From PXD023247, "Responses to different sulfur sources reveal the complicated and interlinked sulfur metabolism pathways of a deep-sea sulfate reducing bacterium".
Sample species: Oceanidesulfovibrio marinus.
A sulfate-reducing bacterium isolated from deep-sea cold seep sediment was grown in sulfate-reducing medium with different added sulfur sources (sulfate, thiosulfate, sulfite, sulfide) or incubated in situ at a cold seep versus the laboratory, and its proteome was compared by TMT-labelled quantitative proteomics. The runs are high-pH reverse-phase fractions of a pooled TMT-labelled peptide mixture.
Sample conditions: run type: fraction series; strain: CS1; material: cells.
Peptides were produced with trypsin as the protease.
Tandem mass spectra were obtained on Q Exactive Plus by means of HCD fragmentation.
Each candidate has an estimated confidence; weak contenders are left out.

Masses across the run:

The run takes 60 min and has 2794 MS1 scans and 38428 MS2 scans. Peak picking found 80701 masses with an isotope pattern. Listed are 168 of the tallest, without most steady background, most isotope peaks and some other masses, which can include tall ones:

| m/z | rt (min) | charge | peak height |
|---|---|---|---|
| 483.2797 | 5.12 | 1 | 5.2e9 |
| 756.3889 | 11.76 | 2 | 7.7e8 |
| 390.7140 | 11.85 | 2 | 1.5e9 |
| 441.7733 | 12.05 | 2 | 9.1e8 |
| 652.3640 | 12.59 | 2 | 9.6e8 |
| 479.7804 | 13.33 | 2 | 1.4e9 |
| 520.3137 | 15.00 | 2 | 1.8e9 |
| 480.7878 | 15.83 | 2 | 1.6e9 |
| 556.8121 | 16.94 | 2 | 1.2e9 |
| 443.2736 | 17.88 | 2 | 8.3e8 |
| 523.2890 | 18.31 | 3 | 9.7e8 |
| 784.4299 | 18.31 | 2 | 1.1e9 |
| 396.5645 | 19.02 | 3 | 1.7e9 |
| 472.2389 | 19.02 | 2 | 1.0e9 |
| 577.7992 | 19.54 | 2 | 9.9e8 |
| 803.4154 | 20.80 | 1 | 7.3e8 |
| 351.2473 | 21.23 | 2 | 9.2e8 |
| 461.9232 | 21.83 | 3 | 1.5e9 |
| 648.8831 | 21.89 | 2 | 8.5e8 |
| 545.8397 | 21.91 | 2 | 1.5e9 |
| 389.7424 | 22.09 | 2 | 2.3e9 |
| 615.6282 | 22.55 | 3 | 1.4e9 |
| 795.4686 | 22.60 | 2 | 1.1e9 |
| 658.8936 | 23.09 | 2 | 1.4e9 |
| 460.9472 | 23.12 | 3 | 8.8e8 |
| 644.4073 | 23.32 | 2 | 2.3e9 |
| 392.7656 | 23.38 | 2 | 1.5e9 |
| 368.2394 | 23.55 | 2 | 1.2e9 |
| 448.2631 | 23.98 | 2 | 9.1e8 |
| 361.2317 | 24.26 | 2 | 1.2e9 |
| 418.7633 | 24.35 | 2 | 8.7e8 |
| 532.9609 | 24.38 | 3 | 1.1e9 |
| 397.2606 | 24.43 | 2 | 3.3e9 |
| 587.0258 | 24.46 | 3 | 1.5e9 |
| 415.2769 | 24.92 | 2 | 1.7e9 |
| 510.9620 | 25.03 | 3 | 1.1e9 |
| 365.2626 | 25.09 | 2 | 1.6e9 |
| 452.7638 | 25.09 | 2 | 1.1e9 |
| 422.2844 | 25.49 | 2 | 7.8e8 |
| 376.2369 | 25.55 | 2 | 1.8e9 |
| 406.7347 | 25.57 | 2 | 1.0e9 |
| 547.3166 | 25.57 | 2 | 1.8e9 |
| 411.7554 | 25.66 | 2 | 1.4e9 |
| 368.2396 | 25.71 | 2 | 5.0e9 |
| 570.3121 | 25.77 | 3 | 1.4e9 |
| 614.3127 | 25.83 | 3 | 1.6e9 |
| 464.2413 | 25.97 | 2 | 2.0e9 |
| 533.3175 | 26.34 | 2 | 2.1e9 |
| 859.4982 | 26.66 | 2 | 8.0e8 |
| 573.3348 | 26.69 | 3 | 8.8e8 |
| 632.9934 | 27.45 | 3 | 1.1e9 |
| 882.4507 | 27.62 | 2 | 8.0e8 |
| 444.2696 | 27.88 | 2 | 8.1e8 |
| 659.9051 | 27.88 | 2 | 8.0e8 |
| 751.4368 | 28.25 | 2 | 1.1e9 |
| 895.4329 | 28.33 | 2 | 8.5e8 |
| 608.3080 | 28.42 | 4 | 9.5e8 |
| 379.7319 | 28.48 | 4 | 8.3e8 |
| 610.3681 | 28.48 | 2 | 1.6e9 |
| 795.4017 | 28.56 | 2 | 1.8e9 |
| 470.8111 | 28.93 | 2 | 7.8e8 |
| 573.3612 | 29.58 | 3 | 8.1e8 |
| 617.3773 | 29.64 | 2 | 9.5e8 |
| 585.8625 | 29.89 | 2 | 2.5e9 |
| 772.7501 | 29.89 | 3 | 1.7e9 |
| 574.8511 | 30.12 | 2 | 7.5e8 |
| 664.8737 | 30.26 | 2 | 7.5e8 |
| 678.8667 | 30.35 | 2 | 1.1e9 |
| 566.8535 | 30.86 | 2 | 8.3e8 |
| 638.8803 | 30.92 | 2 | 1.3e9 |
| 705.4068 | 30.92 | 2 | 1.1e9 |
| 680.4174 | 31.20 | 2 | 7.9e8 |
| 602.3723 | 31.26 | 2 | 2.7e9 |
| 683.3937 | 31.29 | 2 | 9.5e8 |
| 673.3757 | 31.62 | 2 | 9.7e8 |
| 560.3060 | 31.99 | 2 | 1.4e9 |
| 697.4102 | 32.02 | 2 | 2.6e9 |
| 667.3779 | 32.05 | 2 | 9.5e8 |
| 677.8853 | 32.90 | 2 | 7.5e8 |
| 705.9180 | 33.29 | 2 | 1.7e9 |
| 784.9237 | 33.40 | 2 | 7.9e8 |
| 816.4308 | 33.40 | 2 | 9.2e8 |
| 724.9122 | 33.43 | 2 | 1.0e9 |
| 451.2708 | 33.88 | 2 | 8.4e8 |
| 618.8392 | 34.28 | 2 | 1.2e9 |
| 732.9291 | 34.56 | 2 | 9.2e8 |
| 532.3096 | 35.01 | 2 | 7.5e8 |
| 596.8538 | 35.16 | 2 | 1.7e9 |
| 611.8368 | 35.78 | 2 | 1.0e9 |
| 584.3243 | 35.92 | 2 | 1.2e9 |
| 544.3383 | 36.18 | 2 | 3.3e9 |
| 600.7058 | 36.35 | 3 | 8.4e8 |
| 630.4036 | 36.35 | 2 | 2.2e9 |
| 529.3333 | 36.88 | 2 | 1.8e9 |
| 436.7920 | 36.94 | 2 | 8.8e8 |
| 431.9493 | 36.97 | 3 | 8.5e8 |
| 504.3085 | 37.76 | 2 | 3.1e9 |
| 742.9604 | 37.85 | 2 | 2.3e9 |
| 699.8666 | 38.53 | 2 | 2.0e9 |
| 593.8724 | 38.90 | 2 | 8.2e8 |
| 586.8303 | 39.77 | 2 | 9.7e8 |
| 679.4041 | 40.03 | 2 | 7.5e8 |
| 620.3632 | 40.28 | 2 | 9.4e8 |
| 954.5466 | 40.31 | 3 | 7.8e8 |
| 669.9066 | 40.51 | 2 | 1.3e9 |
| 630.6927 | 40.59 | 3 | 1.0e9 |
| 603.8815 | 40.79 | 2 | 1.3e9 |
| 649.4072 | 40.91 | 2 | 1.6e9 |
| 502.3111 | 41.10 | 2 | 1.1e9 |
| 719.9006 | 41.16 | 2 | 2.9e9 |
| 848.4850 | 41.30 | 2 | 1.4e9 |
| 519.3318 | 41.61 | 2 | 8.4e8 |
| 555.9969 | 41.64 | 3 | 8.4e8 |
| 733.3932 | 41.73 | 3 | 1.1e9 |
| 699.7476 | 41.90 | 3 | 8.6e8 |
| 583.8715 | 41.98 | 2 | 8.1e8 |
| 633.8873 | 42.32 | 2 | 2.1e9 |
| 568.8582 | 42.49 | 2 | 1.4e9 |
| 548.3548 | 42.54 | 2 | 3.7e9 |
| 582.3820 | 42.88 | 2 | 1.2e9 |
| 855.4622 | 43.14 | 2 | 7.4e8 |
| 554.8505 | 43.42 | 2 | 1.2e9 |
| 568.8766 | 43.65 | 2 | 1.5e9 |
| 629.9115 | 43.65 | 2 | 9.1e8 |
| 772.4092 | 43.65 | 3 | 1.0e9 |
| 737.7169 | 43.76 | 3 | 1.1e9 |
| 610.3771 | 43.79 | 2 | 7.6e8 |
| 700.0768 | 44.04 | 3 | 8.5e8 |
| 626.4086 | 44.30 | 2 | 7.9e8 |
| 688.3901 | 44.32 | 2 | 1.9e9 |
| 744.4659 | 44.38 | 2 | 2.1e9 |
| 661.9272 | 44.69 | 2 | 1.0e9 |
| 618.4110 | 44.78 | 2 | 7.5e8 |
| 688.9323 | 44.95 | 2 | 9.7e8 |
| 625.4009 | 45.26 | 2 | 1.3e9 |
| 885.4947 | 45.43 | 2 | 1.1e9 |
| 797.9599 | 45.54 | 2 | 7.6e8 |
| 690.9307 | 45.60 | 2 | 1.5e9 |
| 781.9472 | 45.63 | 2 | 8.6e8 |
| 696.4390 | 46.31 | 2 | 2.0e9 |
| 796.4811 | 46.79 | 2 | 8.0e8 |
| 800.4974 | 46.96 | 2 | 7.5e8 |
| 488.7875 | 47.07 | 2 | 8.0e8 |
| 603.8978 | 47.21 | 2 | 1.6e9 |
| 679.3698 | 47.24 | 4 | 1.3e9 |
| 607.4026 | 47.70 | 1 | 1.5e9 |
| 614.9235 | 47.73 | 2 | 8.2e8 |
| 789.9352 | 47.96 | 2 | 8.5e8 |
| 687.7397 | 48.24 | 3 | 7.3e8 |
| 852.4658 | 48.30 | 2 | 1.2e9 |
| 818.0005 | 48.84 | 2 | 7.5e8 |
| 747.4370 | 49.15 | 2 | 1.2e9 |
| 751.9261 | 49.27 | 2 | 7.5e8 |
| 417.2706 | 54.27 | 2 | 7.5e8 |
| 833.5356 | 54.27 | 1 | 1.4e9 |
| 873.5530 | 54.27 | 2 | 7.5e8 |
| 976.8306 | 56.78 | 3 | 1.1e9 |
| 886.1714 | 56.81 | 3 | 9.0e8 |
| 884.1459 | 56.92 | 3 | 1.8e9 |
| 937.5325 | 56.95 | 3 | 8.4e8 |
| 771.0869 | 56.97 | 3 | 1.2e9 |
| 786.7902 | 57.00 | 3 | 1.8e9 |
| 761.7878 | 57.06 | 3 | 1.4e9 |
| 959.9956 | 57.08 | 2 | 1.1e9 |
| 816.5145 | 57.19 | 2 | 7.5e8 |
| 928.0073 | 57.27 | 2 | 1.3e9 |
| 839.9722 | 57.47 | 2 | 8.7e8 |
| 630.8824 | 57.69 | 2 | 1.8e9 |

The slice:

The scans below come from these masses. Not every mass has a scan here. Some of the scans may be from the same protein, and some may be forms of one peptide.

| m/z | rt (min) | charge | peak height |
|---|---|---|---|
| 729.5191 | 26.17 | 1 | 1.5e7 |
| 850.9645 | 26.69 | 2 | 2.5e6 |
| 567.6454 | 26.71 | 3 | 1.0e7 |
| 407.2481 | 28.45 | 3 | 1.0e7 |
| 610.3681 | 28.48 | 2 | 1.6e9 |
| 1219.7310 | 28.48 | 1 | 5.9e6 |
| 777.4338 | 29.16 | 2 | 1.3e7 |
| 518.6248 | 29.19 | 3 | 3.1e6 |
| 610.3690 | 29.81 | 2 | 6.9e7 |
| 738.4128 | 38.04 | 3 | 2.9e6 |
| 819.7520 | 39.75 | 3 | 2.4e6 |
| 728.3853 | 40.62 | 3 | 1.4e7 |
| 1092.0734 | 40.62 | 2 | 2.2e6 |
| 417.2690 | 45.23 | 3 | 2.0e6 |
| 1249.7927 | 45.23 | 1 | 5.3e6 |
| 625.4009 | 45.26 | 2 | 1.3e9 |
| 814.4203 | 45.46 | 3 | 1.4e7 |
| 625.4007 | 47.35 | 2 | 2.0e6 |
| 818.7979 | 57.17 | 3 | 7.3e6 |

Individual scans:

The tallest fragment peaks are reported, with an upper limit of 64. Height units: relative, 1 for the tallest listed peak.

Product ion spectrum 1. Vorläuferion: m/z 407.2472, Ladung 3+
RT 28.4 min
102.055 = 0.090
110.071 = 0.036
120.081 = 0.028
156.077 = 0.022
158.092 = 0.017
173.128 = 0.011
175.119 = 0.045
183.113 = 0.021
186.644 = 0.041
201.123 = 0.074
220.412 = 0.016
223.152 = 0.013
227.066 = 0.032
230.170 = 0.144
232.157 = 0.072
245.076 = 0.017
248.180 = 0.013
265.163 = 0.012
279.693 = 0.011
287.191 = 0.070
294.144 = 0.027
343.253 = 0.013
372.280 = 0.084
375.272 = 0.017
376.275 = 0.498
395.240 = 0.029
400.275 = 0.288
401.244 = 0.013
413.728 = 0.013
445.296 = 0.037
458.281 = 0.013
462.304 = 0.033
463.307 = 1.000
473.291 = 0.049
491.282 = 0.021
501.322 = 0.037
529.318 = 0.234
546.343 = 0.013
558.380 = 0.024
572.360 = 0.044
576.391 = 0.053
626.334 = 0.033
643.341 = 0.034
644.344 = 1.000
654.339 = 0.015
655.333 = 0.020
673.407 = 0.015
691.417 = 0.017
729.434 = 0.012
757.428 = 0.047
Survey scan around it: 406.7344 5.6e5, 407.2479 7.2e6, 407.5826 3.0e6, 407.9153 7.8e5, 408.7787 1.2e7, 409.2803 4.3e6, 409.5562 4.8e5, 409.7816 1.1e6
Assigned peaks:
- 376.275: y1 +K[TMT6plex]
- 463.307: y2 +S
- 232.157: y2(2+)
- 576.391: y3 +L
- 691.417: y4 +D
- 287.191: b1 +[TMT6plex]-G
- 400.275: b2 +I
- 529.318: b3 +E
- 644.344: b4 +D
- 757.428: b5 +L
- 445.296: y2-H2O
- 223.152: y2-H2O(2+)
- 558.380: y3-H2O
- 279.693: y3-H2O(2+)
- 673.407: y4-H2O
- 626.334: b4-H2O
- 372.280: a2
- 501.322: a3
- 729.434: a5
- 401.244: p-H2O(3+)
- 173.128: int(LS-CO)
- 183.113: int(LS-H2O)
- 201.123: int(LS)
- 227.066: int(ED-H2O)
- 245.076: int(ED)
- 102.055: imm(E)
- 230.170: cleaved tag
Possible identities:
* [TMT6plex]-GIEDLSK[TMT6plex] (prob. 98%)
From: Large ribosomal subunit protein uL10 (rplJ, A0ABX6NLF8)

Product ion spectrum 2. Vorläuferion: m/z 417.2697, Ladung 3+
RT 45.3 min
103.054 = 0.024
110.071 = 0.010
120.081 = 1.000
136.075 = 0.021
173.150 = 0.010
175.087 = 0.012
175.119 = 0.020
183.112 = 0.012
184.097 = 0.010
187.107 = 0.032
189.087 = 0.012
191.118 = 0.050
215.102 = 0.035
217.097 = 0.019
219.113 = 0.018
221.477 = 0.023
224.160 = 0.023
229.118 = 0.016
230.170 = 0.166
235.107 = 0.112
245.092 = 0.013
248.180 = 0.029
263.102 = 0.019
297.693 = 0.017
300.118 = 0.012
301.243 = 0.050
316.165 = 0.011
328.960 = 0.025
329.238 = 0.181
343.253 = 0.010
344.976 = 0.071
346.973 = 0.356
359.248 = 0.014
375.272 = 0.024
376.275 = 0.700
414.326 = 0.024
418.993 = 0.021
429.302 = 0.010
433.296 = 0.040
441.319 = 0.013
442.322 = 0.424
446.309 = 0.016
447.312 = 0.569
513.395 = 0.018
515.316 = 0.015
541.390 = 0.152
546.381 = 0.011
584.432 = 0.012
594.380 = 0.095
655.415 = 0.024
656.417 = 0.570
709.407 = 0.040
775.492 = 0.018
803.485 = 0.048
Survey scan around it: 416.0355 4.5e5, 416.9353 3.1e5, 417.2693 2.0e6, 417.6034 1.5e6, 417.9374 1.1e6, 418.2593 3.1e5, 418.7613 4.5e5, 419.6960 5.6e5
Assigned peaks:
- 376.275: y1 +K[TMT6plex]
- 447.312: y2 +A
- 224.160: y2(2+)
- 594.380: y3 +F
- 297.693: y3(2+)
- 709.407: y4 +D
- 329.238: b1 +[TMT6plex]-V
- 442.322: b2 +L
- 541.390: b3 +V
- 656.417: b4 +D
- 803.485: b5 +F
- 359.248: y1-NH3
- 429.302: y2-H2O
- 301.243: a1
- 414.326: a2
- 513.395: a3
- 775.492: a5
- 187.107: int(VD-CO)
- 191.118: int(FA-CO)
- 215.102: int(VD)
- 219.113: int(FA)
- 235.107: int(DF-CO)
- 263.102: int(DF)
- 120.081: imm(F)
- 230.170: cleaved tag
Possible identities:
* [TMT6plex]-VLVDFAK[TMT6plex] (prob. 99%)
From: Large ribosomal subunit protein uL10 (rplJ, A0ABX6NLF8)

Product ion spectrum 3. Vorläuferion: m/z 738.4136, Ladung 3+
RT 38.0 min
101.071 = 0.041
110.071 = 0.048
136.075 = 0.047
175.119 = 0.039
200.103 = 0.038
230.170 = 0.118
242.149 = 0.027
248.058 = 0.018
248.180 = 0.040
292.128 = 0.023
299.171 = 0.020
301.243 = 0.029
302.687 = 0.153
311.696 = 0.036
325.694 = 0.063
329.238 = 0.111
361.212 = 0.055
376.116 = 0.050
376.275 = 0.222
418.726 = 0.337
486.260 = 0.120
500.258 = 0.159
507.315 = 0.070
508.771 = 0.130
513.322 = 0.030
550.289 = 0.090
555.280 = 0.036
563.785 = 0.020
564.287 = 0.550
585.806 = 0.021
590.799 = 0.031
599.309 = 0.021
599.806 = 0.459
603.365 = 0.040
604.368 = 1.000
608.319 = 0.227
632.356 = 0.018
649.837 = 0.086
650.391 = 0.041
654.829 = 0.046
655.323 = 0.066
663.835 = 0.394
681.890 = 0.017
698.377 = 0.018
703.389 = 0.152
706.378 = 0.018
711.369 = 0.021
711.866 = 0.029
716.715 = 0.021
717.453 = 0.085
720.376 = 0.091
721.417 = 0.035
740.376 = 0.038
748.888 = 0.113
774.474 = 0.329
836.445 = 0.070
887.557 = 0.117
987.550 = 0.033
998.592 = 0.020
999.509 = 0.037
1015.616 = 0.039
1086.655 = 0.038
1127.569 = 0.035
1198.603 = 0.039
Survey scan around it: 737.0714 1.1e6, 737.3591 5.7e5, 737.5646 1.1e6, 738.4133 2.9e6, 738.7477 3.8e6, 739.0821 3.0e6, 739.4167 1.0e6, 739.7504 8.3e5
Assigned peaks:
- 376.275: y1 +K[TMT6plex]
- 507.315: y2 +M
- 604.368: y3 +P
- 302.687: y3(2+)
- 717.453: y4 +L
- 774.474: y5 +G
- 887.557: y6 +L
- 1015.616: y7 +Q
- 1086.655: y8 +A
- 329.238: b1 +[TMT6plex]-V
- 513.322: b3 +PS
- 325.694: b4(2+) +H
- 721.417: b5 +A
- 361.212: b5(2+)
- 836.445: b6 +D
- 418.726: b6(2+)
- 999.509: b7 +Y
- 500.258: b7(2+)
- 1127.569: b8 +Q
- 564.287: b8(2+)
- 1198.603: b9 +A
- 599.806: b9(2+)
- 663.835: b10(2+) +Q
- 720.376: b11(2+) +L
- 748.888: b12(2+) +G
- 998.592: y7-NH3
- 555.280: b8-H2O(2+)
- 590.799: b9-H2O(2+)
- 654.829: b10-H2O(2+)
- 655.323: b10-NH3(2+)
- 711.369: b11-H2O(2+)
- 711.866: b11-NH3(2+)
- 740.376: b12-NH3(2+)
- 301.243: a1
- 200.103: int(QA)
- 242.149: int(QL)
- 292.128: int(YQ)
- 299.171: int(QLG)
- 101.071: imm(Q)
- 110.071: imm(H)
- 136.075: imm(Y)
- 230.170: cleaved tag
Possible identities:
* [TMT6plex]-VPSHADYQAQLGLPMK[TMT6plex] (prob. 99%)
From: Nickel ABC transporter, nickel/metallophore periplasmic binding protein (nikA, A0ABX6NJP1)

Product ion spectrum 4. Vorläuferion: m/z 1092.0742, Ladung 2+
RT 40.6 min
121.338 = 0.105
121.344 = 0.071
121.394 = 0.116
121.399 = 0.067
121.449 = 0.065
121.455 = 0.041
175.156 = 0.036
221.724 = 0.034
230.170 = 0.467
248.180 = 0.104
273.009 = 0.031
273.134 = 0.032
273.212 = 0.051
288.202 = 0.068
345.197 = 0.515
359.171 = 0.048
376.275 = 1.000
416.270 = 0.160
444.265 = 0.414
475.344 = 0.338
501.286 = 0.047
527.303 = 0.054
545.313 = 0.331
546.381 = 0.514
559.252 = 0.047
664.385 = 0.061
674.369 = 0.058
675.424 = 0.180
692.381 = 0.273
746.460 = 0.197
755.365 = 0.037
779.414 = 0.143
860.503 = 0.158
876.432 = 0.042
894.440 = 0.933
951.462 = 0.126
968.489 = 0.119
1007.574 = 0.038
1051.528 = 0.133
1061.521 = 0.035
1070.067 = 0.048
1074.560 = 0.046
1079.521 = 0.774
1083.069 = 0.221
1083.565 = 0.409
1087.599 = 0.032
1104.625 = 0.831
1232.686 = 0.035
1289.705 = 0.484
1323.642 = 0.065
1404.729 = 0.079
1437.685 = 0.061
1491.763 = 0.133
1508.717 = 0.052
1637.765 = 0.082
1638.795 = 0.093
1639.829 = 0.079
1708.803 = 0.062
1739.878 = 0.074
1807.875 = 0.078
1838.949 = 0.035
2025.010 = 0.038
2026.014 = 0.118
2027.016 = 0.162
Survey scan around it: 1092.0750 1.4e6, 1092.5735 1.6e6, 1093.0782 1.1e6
Assigned peaks:
- 376.275: y1 +K[TMT6plex]
- 475.344: y2 +V
- 546.381: y3 +A
- 675.424: y4 +E
- 746.460: y5 +A
- 860.503: y6 +N
- 1007.574: y7 +F
- 1104.625: y8 +P
- 1232.686: y9 +Q
- 1289.705: y10 +G
- 1404.729: y11 +D
- 1491.763: y12 +S
- 1739.878: y14 +TF
- 1838.949: y15 +V
- 345.197: b1 +[TMT6plex]-D
- 444.265: b2 +V
- 545.313: b3 +T
- 692.381: b4 +F
- 779.414: b5 +S
- 894.440: b6 +D
- 951.462: b7 +G
- 1079.521: b8 +Q
- 1323.642: b10 +PF
- 1437.685: b11 +N
- 1508.717: b12 +A
- 1637.765: b13 +E
- 1708.803: b14 +A
- 1807.875: b15 +V
- 1087.599: y8-NH3
- 527.303: b3-H2O
- 674.369: b4-H2O
- 876.432: b6-H2O
- 416.270: a2
- 664.385: a4
- 1051.528: a8
- 1083.069: p-H2O(2+)
- 1083.565: p-NH3(2+)
- 359.171: int(PFN)
- 559.252: int(PFNAE)
- 230.170: cleaved tag
Possible identities:
* [TMT6plex]-DVTFSDGQPFNAEAVK[TMT6plex] (prob. 99%)
From: Nickel ABC transporter, nickel/metallophore periplasmic binding protein (nikA, A0ABX6NJP1)

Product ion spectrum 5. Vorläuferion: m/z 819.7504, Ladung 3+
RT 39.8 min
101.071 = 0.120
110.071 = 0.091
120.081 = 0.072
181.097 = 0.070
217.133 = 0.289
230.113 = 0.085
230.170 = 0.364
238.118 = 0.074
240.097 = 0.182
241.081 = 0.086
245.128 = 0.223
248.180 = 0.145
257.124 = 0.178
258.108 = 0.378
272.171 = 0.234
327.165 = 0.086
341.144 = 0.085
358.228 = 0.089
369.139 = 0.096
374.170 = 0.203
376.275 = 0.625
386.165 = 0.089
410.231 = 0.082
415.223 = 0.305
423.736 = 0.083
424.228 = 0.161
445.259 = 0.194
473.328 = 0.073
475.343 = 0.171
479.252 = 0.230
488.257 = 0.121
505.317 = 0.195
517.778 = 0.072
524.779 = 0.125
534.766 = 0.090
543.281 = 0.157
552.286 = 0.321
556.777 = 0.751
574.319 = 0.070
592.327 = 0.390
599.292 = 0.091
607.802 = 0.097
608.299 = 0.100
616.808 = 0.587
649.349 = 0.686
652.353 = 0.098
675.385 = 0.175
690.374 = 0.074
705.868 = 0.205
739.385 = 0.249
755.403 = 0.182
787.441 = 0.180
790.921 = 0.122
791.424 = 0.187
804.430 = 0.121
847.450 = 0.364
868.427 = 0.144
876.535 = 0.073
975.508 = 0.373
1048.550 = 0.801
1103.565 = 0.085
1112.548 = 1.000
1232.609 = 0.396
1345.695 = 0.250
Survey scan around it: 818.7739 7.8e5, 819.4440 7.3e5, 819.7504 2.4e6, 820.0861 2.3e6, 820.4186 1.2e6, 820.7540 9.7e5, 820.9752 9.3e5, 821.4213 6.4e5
Assigned peaks:
- 376.275: y1 +K[TMT6plex]
- 505.317: y2 +E
- 652.353: y3 +M[Oxidation]
- 739.385: y4 +S
- 868.427: y5 +E
- 1112.548: y7 +PF
- 556.777: y7(2+)
- 358.228: b2 +[TMT6plex]-GA
- 445.259: b3 +S
- 592.327: b4 +F
- 649.349: b5 +G
- 847.450: b7 +PT
- 975.508: b8 +Q
- 1103.565: b9 +Q
- 1232.609: b10 +E
- 1345.695: b11 +I
- 675.385: y4-CH4SO
- 804.430: y5-CH4SO
- 1048.550: y7-CH4SO
- 524.779: y7-CH4SO(2+)
- 574.319: b4-H2O
- 217.133: int(PF-CO)
- 230.113: int(TQ)
- 240.097: int(QE-H2O)
- 245.128: int(PF)
- 257.124: int(QQ)
- 258.108: int(QE)
- 327.165: int(PTQ)
- 374.170: int(PFE)
- 386.165: int(QQE)
- 101.071: imm(Q)
- 120.081: imm(F)
- 230.170: cleaved tag
Possible identities:
* [TMT6plex]-GASFGPTQQEIPFESM[Oxidation]EK[TMT6plex] (prob. 99%)
From: Nickel ABC transporter, nickel/metallophore periplasmic binding protein (nikA, A0ABX6NJP1)

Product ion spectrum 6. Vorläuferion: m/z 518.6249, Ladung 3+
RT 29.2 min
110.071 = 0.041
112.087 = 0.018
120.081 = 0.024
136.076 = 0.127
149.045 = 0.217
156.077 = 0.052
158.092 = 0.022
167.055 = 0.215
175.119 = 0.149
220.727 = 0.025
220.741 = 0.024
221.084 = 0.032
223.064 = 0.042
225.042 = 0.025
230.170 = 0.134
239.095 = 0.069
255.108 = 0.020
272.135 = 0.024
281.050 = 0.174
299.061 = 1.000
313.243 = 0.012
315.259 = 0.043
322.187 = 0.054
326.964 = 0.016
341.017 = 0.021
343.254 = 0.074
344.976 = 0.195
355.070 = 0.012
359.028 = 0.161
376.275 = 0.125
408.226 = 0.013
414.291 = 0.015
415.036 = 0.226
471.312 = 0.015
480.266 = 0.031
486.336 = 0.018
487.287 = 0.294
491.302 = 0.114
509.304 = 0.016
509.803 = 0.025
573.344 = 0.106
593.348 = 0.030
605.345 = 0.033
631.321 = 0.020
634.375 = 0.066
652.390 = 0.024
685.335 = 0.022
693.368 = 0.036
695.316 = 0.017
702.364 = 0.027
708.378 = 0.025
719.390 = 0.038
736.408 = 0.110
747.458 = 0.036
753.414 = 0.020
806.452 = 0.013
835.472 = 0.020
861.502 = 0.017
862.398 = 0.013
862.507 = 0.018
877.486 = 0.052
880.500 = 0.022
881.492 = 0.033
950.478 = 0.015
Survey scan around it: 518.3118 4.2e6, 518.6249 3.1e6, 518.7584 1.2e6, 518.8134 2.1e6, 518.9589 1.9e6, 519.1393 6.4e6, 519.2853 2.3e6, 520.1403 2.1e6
Assigned peaks:
- 376.275: y1 +K[TMT6plex]
- 491.302: y2 +D
- 605.345: y3 +N
- 719.390: y4 +N
- 343.254: b1 +[TMT6plex]-I
- 573.344: b3 +TE
- 736.408: b4 +Y
- 835.472: b5 +V
- 702.364: y4-NH3
- 315.259: a1
- 136.076: imm(Y)
- 230.170: cleaved tag
Possible identities:
* [TMT6plex]-ITEYVNNDK[TMT6plex] (prob. 99%)
From: SGNH hydrolase-type esterase domain-containing protein (DQK91_06435, A0A6P1ZJU9)

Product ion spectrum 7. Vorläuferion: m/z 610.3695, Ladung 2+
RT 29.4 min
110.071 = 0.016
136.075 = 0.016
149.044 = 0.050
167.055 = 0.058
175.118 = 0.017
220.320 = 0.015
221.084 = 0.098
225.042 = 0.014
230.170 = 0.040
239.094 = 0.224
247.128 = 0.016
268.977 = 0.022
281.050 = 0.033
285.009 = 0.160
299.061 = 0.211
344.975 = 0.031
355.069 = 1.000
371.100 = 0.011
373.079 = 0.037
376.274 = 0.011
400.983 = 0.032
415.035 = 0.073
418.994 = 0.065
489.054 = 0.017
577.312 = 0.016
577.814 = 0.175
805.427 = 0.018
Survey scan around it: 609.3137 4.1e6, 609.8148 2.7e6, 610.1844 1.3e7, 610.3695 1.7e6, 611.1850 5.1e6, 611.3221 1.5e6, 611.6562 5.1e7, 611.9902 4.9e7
Assigned peaks:
- 376.274: y1 +K[TMT6plex]
- 230.170: cleaved tag
Possible identities:
* [TMT6plex]-GIEDLSK[TMT6plex] (prob. 60%)
From: Large ribosomal subunit protein uL10 (rplJ, A0ABX6NLF8), if the peptide is right

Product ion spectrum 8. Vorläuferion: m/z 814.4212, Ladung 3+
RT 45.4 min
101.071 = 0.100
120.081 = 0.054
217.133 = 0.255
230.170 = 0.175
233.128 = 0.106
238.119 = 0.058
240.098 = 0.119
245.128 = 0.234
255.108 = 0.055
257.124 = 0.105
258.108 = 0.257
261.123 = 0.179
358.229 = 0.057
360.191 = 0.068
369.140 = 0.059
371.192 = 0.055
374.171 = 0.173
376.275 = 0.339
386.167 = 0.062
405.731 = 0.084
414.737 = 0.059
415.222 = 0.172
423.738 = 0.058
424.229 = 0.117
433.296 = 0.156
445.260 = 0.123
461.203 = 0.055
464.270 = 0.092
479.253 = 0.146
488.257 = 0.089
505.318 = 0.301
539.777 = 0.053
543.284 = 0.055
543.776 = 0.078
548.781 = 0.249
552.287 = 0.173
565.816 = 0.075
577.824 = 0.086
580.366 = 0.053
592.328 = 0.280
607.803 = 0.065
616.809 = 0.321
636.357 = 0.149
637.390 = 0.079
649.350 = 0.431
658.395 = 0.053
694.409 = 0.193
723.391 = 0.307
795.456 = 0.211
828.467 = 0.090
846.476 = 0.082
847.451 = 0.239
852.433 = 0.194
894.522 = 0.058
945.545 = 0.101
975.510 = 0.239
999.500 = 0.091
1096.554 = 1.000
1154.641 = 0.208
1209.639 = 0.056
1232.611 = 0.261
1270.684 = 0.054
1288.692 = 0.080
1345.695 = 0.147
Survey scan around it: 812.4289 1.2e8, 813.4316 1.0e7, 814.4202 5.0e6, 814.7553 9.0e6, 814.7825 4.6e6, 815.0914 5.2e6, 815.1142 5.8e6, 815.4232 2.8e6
Against scan 5, this peptide measures about 15.99 Da lighter. Shared peaks include that scan's b4, b5, b7, b8, b10, b11, y1 and y2. Shifted by that mass, divided by the ion's charge: that scan's y3 to 636.357, y4 to 723.391, y5 to 852.433, y7 to 1096.554, y7(2+) to 548.781.
Assigned peaks:
- 376.275: y1 +K[TMT6plex]
- 505.318: y2 +E
- 636.357: y3 +M
- 723.391: y4 +S
- 852.433: y5 +E
- 999.500: y6 +F
- 1096.554: y7 +P
- 548.781: y7(2+)
- 1209.639: y8 +I
- 358.229: b2 +[TMT6plex]-GA
- 445.260: b3 +S
- 592.328: b4 +F
- 649.350: b5 +G
- 847.451: b7 +PT
- 975.510: b8 +Q
- 1232.611: b10 +QE
- 1345.695: b11 +I
- 539.777: y7-H2O(2+)
- 217.133: int(PF-CO)
- 240.098: int(QE-H2O)
- 245.128: int(PF)
- 257.124: int(QQ)
- 258.108: int(QE)
- 371.192: int(QEI)
- 374.171: int(PFE)
- 386.167: int(QQE)
- 461.203: int(PFES)
- 101.071: imm(Q)
- 120.081: imm(F)
- 230.170: cleaved tag
Possible identities:
* [TMT6plex]-GASFGPTQQEIPFESMEK[TMT6plex] (prob. 99%)
From: Nickel ABC transporter, nickel/metallophore periplasmic binding protein (nikA, A0ABX6NJP1)

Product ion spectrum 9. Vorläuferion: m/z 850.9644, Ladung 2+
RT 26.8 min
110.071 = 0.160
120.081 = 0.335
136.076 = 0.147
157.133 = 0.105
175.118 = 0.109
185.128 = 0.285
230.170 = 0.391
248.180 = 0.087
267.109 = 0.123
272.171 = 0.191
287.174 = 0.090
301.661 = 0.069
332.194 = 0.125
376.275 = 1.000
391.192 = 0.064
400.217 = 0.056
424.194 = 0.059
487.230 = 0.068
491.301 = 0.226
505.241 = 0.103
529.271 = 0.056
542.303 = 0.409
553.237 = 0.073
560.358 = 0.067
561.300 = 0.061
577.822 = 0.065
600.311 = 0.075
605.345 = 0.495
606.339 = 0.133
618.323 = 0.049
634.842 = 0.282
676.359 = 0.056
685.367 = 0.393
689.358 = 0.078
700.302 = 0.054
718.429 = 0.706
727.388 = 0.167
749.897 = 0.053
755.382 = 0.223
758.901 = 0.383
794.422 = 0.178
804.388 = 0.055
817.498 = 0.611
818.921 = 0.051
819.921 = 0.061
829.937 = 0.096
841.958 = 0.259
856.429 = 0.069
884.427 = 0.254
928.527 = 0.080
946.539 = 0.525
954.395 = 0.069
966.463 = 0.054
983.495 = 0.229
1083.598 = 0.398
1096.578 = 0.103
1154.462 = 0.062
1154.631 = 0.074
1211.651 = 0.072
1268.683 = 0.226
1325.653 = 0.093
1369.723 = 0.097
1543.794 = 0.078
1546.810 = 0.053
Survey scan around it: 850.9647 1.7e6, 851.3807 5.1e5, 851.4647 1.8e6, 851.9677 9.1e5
Assigned peaks:
- 376.275: y1 +K[TMT6plex]
- 491.301: y2 +D
- 605.345: y3 +N
- 718.429: y4 +L
- 817.498: y5 +V
- 946.539: y6 +E
- 1083.598: y7 +H
- 542.303: y7(2+)
- 1154.631: y8 +A
- 577.822: y8(2+)
- 1211.651: y9 +G
- 1268.683: y10 +G
- 634.842: y10(2+)
- 1369.723: y11 +T
- 685.367: y11(2+)
- 758.901: y12(2+) +F
- 794.422: y13(2+) +A
- 185.128: b2 +IA
- 332.194: b3 +F
- 618.323: b7
- 755.382: b8 +H
- 884.427: b9 +E
- 983.495: b10 +V
- 1096.578: b11 +L
- 1325.653: b13 +ND
- 928.527: y6-H2O
- 676.359: y11-H2O(2+)
- 749.897: y12-H2O(2+)
- 529.271: b6-H2O
- 600.311: b7-H2O
- 157.133: a2
- 727.388: a8
- 856.429: a9
- 841.958: p-H2O(2+)
- 267.109: int(HE)
- 110.071: imm(H)
- 120.081: imm(F)
- 230.170: cleaved tag
Possible identities:
* IAFTGGAHEVLNDK[TMT6plex] (prob. 99%)
From: Large ribosomal subunit protein uL10 (rplJ, A0ABX6NLF8)

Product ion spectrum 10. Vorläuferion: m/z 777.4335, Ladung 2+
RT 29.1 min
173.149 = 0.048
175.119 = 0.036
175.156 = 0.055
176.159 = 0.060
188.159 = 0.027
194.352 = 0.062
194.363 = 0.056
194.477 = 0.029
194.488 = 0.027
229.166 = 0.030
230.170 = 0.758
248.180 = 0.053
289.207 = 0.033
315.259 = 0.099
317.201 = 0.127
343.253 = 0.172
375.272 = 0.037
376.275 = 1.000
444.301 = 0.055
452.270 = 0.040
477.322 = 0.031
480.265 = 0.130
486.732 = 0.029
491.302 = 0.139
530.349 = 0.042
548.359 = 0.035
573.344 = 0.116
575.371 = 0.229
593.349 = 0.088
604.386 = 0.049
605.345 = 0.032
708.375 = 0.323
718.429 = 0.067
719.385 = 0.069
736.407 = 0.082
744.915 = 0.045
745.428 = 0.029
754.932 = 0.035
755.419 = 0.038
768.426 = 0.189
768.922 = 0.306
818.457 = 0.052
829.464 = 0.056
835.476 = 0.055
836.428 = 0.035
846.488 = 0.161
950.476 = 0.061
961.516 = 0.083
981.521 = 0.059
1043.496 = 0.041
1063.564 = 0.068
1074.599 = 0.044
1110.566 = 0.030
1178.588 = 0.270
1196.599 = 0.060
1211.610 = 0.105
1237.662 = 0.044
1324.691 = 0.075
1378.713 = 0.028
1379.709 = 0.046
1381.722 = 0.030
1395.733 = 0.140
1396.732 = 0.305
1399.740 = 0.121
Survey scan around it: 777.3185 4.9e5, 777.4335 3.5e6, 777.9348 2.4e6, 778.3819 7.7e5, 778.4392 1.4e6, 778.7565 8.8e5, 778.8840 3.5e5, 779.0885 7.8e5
Same neutral mass as scan 6, at another charge and at about the same time. Recurring here: that scan's b1, b3, b4, b5, y1, y2, y3 and y4.
Assigned peaks:
- 376.275: y1 +K[TMT6plex]
- 491.302: y2 +D
- 605.345: y3 +N
- 719.385: y4 +N
- 818.457: y5 +V
- 981.521: y6 +Y
- 1110.566: y7 +E
- 1211.610: y8 +T
- 343.253: b1 +[TMT6plex]-I
- 444.301: b2 +T
- 573.344: b3 +E
- 736.407: b4 +Y
- 835.476: b5 +V
- 1063.564: b7 +NN
- 1178.588: b8 +D
- 315.259: a1
- 768.426: p-H2O(2+)
- 768.922: p-NH3(2+)
- 230.170: cleaved tag
Possible identities:
* [TMT6plex]-ITEYVNNDK[TMT6plex] (prob. 99%)
From: SGNH hydrolase-type esterase domain-containing protein (DQK91_06435, A0A6P1ZJU9)

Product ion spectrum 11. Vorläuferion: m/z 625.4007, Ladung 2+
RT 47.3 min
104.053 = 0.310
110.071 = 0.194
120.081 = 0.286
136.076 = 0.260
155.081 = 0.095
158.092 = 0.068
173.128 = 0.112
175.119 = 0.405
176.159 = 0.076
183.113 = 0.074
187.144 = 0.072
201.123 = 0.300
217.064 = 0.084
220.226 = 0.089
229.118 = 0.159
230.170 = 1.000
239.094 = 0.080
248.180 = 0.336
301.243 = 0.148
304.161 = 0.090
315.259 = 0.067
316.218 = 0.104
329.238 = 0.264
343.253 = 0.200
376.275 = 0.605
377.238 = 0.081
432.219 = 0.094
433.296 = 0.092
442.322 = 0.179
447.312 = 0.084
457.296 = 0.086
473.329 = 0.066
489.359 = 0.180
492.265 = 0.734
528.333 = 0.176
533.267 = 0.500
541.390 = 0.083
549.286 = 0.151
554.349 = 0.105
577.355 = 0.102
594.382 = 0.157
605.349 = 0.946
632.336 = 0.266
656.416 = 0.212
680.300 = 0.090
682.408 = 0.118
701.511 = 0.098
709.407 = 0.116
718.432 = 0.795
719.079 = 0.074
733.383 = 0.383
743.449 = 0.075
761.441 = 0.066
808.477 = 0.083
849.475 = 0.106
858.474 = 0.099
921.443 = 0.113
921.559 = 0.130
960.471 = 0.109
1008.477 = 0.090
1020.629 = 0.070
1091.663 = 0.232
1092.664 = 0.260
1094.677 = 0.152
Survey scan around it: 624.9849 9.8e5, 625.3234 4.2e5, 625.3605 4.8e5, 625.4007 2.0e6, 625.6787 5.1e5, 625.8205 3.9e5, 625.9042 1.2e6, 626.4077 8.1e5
The same neutral mass as scan 2, at another charge, but 2 min later. Shared peaks include scan 2's b1, b2, b3, b4, y1, y2, y3 and y4.
Assigned peaks:
- 376.275: y1 +K[TMT6plex]
- 447.312: y2 +A
- 594.382: y3 +F
- 709.407: y4 +D
- 808.477: y5 +V
- 921.559: y6 +L
- 329.238: b1 +[TMT6plex]-V
- 442.322: b2 +L
- 541.390: b3 +V
- 656.416: b4 +D
- 577.355: y3-NH3
- 301.243: a1
- 120.081: imm(F)
- 230.170: cleaved tag
Possible identities:
* [TMT6plex]-VLVDFAK[TMT6plex] (prob. 99%)
From: Large ribosomal subunit protein uL10 (rplJ, A0ABX6NLF8)
Probable second peptide in the scan: [TMT6plex]-FDIIM[Oxidation]SGMTVTQER [z=3] - y1 175.119, y2 304.161, y3 432.219, b2 492.265, y4 533.267, b3 605.349, y5 632.336, b4 718.432, y6 733.383, y8 921.443, y9 1008.477

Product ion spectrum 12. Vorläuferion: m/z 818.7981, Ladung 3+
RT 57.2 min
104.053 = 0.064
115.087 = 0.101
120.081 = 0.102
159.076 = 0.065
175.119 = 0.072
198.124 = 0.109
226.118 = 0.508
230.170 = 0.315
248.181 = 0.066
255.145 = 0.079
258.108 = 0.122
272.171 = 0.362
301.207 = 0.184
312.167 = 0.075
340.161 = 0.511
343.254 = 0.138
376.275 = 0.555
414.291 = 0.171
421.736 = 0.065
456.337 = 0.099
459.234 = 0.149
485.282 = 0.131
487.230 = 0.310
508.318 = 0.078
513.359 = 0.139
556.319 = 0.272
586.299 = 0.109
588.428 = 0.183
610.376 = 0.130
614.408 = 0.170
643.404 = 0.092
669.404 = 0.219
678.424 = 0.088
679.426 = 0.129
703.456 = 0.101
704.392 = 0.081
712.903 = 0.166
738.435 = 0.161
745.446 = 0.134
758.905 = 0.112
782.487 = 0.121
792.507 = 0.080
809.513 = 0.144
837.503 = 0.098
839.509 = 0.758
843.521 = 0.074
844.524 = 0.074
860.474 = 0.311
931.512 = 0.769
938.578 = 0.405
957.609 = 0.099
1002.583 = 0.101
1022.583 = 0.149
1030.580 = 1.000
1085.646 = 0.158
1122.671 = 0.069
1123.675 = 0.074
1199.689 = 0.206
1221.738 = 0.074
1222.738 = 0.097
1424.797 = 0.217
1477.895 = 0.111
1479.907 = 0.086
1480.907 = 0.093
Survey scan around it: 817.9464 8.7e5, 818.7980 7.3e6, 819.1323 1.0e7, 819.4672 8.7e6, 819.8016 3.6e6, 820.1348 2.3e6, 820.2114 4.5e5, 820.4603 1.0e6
Assigned peaks:
- 175.119: y1 +R
- 272.171: y2 +P
- 485.282: y4 +NV
- 556.319: y5 +A
- 669.404: y6 +L
- 782.487: y7 +L
- 839.509: y8 +G
- 938.578: y9 +V
- 1085.646: y10 +F
- 1199.689: y11 +N
- 1424.797: y13 +PQ
- 712.903: y13(2+)
- 343.254: b1 +[TMT6plex]-L
- 456.337: b2 +L
- 513.359: b3 +G
- 614.408: b4 +T
- 745.446: b5 +M
- 860.474: b6 +N[Deamidated]
- 931.512: b7 +A
- 1030.580: b8 +V
- 255.145: y2-NH3
- 704.392: y13-NH3(2+)
- 1002.583: a8
- 159.076: int(GT)
- 198.124: int(PQ-CO)
- 226.118: int(PQ)
- 340.161: int(PQN)
- 487.230: int(PQNF)
- 586.299: int(PQNFV)
- 104.053: imm(M)
- 120.081: imm(F)
- 230.170: cleaved tag
Possible identities:
* [TMT6plex]-LLGTMN[Deamidated]AVPQNFVGLLANVPR (prob. 99%)
From: Large ribosomal subunit protein uL10 (rplJ, A0ABX6NLF8)

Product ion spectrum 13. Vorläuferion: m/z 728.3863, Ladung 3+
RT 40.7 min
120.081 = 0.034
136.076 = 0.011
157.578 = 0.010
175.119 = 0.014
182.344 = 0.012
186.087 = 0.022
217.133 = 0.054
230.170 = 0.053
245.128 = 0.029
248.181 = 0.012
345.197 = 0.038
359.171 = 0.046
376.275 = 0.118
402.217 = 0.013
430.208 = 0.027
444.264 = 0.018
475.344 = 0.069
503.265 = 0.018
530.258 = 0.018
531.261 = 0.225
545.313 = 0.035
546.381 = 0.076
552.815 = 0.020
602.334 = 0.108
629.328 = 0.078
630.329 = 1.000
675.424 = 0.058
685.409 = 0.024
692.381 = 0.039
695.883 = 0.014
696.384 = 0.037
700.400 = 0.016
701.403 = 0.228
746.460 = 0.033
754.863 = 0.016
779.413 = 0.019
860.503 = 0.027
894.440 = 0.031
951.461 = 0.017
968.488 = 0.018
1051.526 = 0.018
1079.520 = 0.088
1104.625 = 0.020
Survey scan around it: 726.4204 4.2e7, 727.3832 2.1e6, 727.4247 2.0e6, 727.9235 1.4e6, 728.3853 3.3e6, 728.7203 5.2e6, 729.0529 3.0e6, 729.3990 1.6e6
The same neutral mass as scan 4, at another charge and at about the same time. Recurring here: that scan's b8, y1, y2, y3, y4, y5, y6 and y8.
Assigned peaks:
- 376.275: y1 +K[TMT6plex]
- 475.344: y2 +V
- 546.381: y3 +A
- 675.424: y4 +E
- 746.460: y5 +A
- 860.503: y6 +N
- 1104.625: y8 +PF
- 552.815: y8(2+)
- 345.197: b1 +[TMT6plex]-D
- 444.264: b2 +V
- 545.313: b3 +T
- 692.381: b4 +F
- 779.413: b5 +S
- 894.440: b6 +D
- 951.461: b7 +G
- 1079.520: b8 +Q
- 1051.526: a8
- 359.171: int(PFN)
- 430.208: int(GQPF)
- 120.081: imm(F)
- 230.170: cleaved tag
Possible identities:
* [TMT6plex]-DVTFSDGQPFNAEAVK[TMT6plex] (prob. 99%)
From: Nickel ABC transporter, nickel/metallophore periplasmic binding protein (nikA, A0ABX6NJP1)

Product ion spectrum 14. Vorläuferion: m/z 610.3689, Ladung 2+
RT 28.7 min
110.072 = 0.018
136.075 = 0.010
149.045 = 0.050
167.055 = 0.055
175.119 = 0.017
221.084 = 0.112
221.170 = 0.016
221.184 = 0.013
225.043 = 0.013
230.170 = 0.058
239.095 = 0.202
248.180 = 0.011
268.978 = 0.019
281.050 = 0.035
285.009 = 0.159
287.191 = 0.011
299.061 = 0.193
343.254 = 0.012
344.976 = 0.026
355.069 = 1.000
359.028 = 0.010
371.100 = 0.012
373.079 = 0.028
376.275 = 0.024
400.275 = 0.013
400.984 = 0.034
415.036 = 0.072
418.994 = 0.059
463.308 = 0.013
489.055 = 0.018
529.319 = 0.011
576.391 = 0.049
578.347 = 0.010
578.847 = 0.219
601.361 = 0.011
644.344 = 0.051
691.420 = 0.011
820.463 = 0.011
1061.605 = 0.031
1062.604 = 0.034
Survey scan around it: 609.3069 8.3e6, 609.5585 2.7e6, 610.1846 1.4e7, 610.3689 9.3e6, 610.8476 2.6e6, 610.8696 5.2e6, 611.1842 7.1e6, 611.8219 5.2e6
The same neutral mass as scan 1, in a different charge state and at about the same time. Shared peaks include that scan's b1, b2, b3, b4, y1, y2, y3 and y4.
Assigned peaks:
- 376.275: y1 +K[TMT6plex]
- 463.308: y2 +S
- 576.391: y3 +L
- 691.420: y4 +D
- 820.463: y5 +E
- 287.191: b1 +[TMT6plex]-G
- 400.275: b2 +I
- 529.319: b3 +E
- 644.344: b4 +D
- 601.361: p-H2O(2+)
- 230.170: cleaved tag
Possible identities:
* [TMT6plex]-GIEDLSK[TMT6plex] (prob. 90%)
From: Large ribosomal subunit protein uL10 (rplJ, A0ABX6NLF8)

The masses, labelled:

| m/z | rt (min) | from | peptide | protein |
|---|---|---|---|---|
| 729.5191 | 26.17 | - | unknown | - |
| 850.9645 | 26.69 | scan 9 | IAFTGGAHEVLNDK[TMT6plex] | rplJ |
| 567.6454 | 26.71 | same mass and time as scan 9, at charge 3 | IAFTGGAHEVLNDK[TMT6plex] | rplJ |
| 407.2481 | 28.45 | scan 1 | [TMT6plex]-GIEDLSK[TMT6plex] | rplJ |
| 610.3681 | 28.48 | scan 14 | [TMT6plex]-GIEDLSK[TMT6plex] | rplJ |
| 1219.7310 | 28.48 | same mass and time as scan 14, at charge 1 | [TMT6plex]-GIEDLSK[TMT6plex] | rplJ |
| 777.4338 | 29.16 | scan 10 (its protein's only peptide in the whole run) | [TMT6plex]-ITEYVNNDK[TMT6plex] | SGNH hydrolase-type esterase domain-containing protein (A0A6P1ZJU9) (rests on one peptide) |
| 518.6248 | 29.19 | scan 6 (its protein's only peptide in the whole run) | [TMT6plex]-ITEYVNNDK[TMT6plex] | SGNH hydrolase-type esterase domain-containing protein (A0A6P1ZJU9) (rests on one peptide) |
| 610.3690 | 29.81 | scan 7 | [TMT6plex]-GIEDLSK[TMT6plex] (uncertain) | rplJ, if the peptide is right |
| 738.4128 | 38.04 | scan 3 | [TMT6plex]-VPSHADYQAQLGLPMK[TMT6plex] | nikA |
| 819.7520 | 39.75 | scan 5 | [TMT6plex]-GASFGPTQQEIPFESM[Oxidation]EK[TMT6plex] | nikA |
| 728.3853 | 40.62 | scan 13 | [TMT6plex]-DVTFSDGQPFNAEAVK[TMT6plex] | nikA |
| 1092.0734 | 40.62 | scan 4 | [TMT6plex]-DVTFSDGQPFNAEAVK[TMT6plex] | nikA |
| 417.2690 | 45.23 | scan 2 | [TMT6plex]-VLVDFAK[TMT6plex] | rplJ |
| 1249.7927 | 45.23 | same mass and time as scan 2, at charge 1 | [TMT6plex]-VLVDFAK[TMT6plex] | rplJ |
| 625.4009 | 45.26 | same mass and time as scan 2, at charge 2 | [TMT6plex]-VLVDFAK[TMT6plex] | rplJ |
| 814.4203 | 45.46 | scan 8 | [TMT6plex]-GASFGPTQQEIPFESMEK[TMT6plex] | nikA |
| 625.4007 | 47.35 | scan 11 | [TMT6plex]-VLVDFAK[TMT6plex] | rplJ |
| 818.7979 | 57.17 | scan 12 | [TMT6plex]-LLGTMN[Deamidated]AVPQNFVGLLANVPR | rplJ |

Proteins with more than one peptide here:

- Scans 1, 2, 9, 11, 12 and 14: 4 peptides of Large ribosomal subunit protein uL10 (rplJ, A0ABX6NLF8). These scans cover residues 60-73, 93-99, 120-126 and 137-157 of its 173 residues. Scan 7 may belong here too.
- Scans 3, 4, 5, 8 and 13: 3 peptides of Nickel ABC transporter, nickel/metallophore periplasmic binding protein (nikA, A0ABX6NJP1). These scans cover residues 100-115, 456-471 and 525-542 of its 543 residues.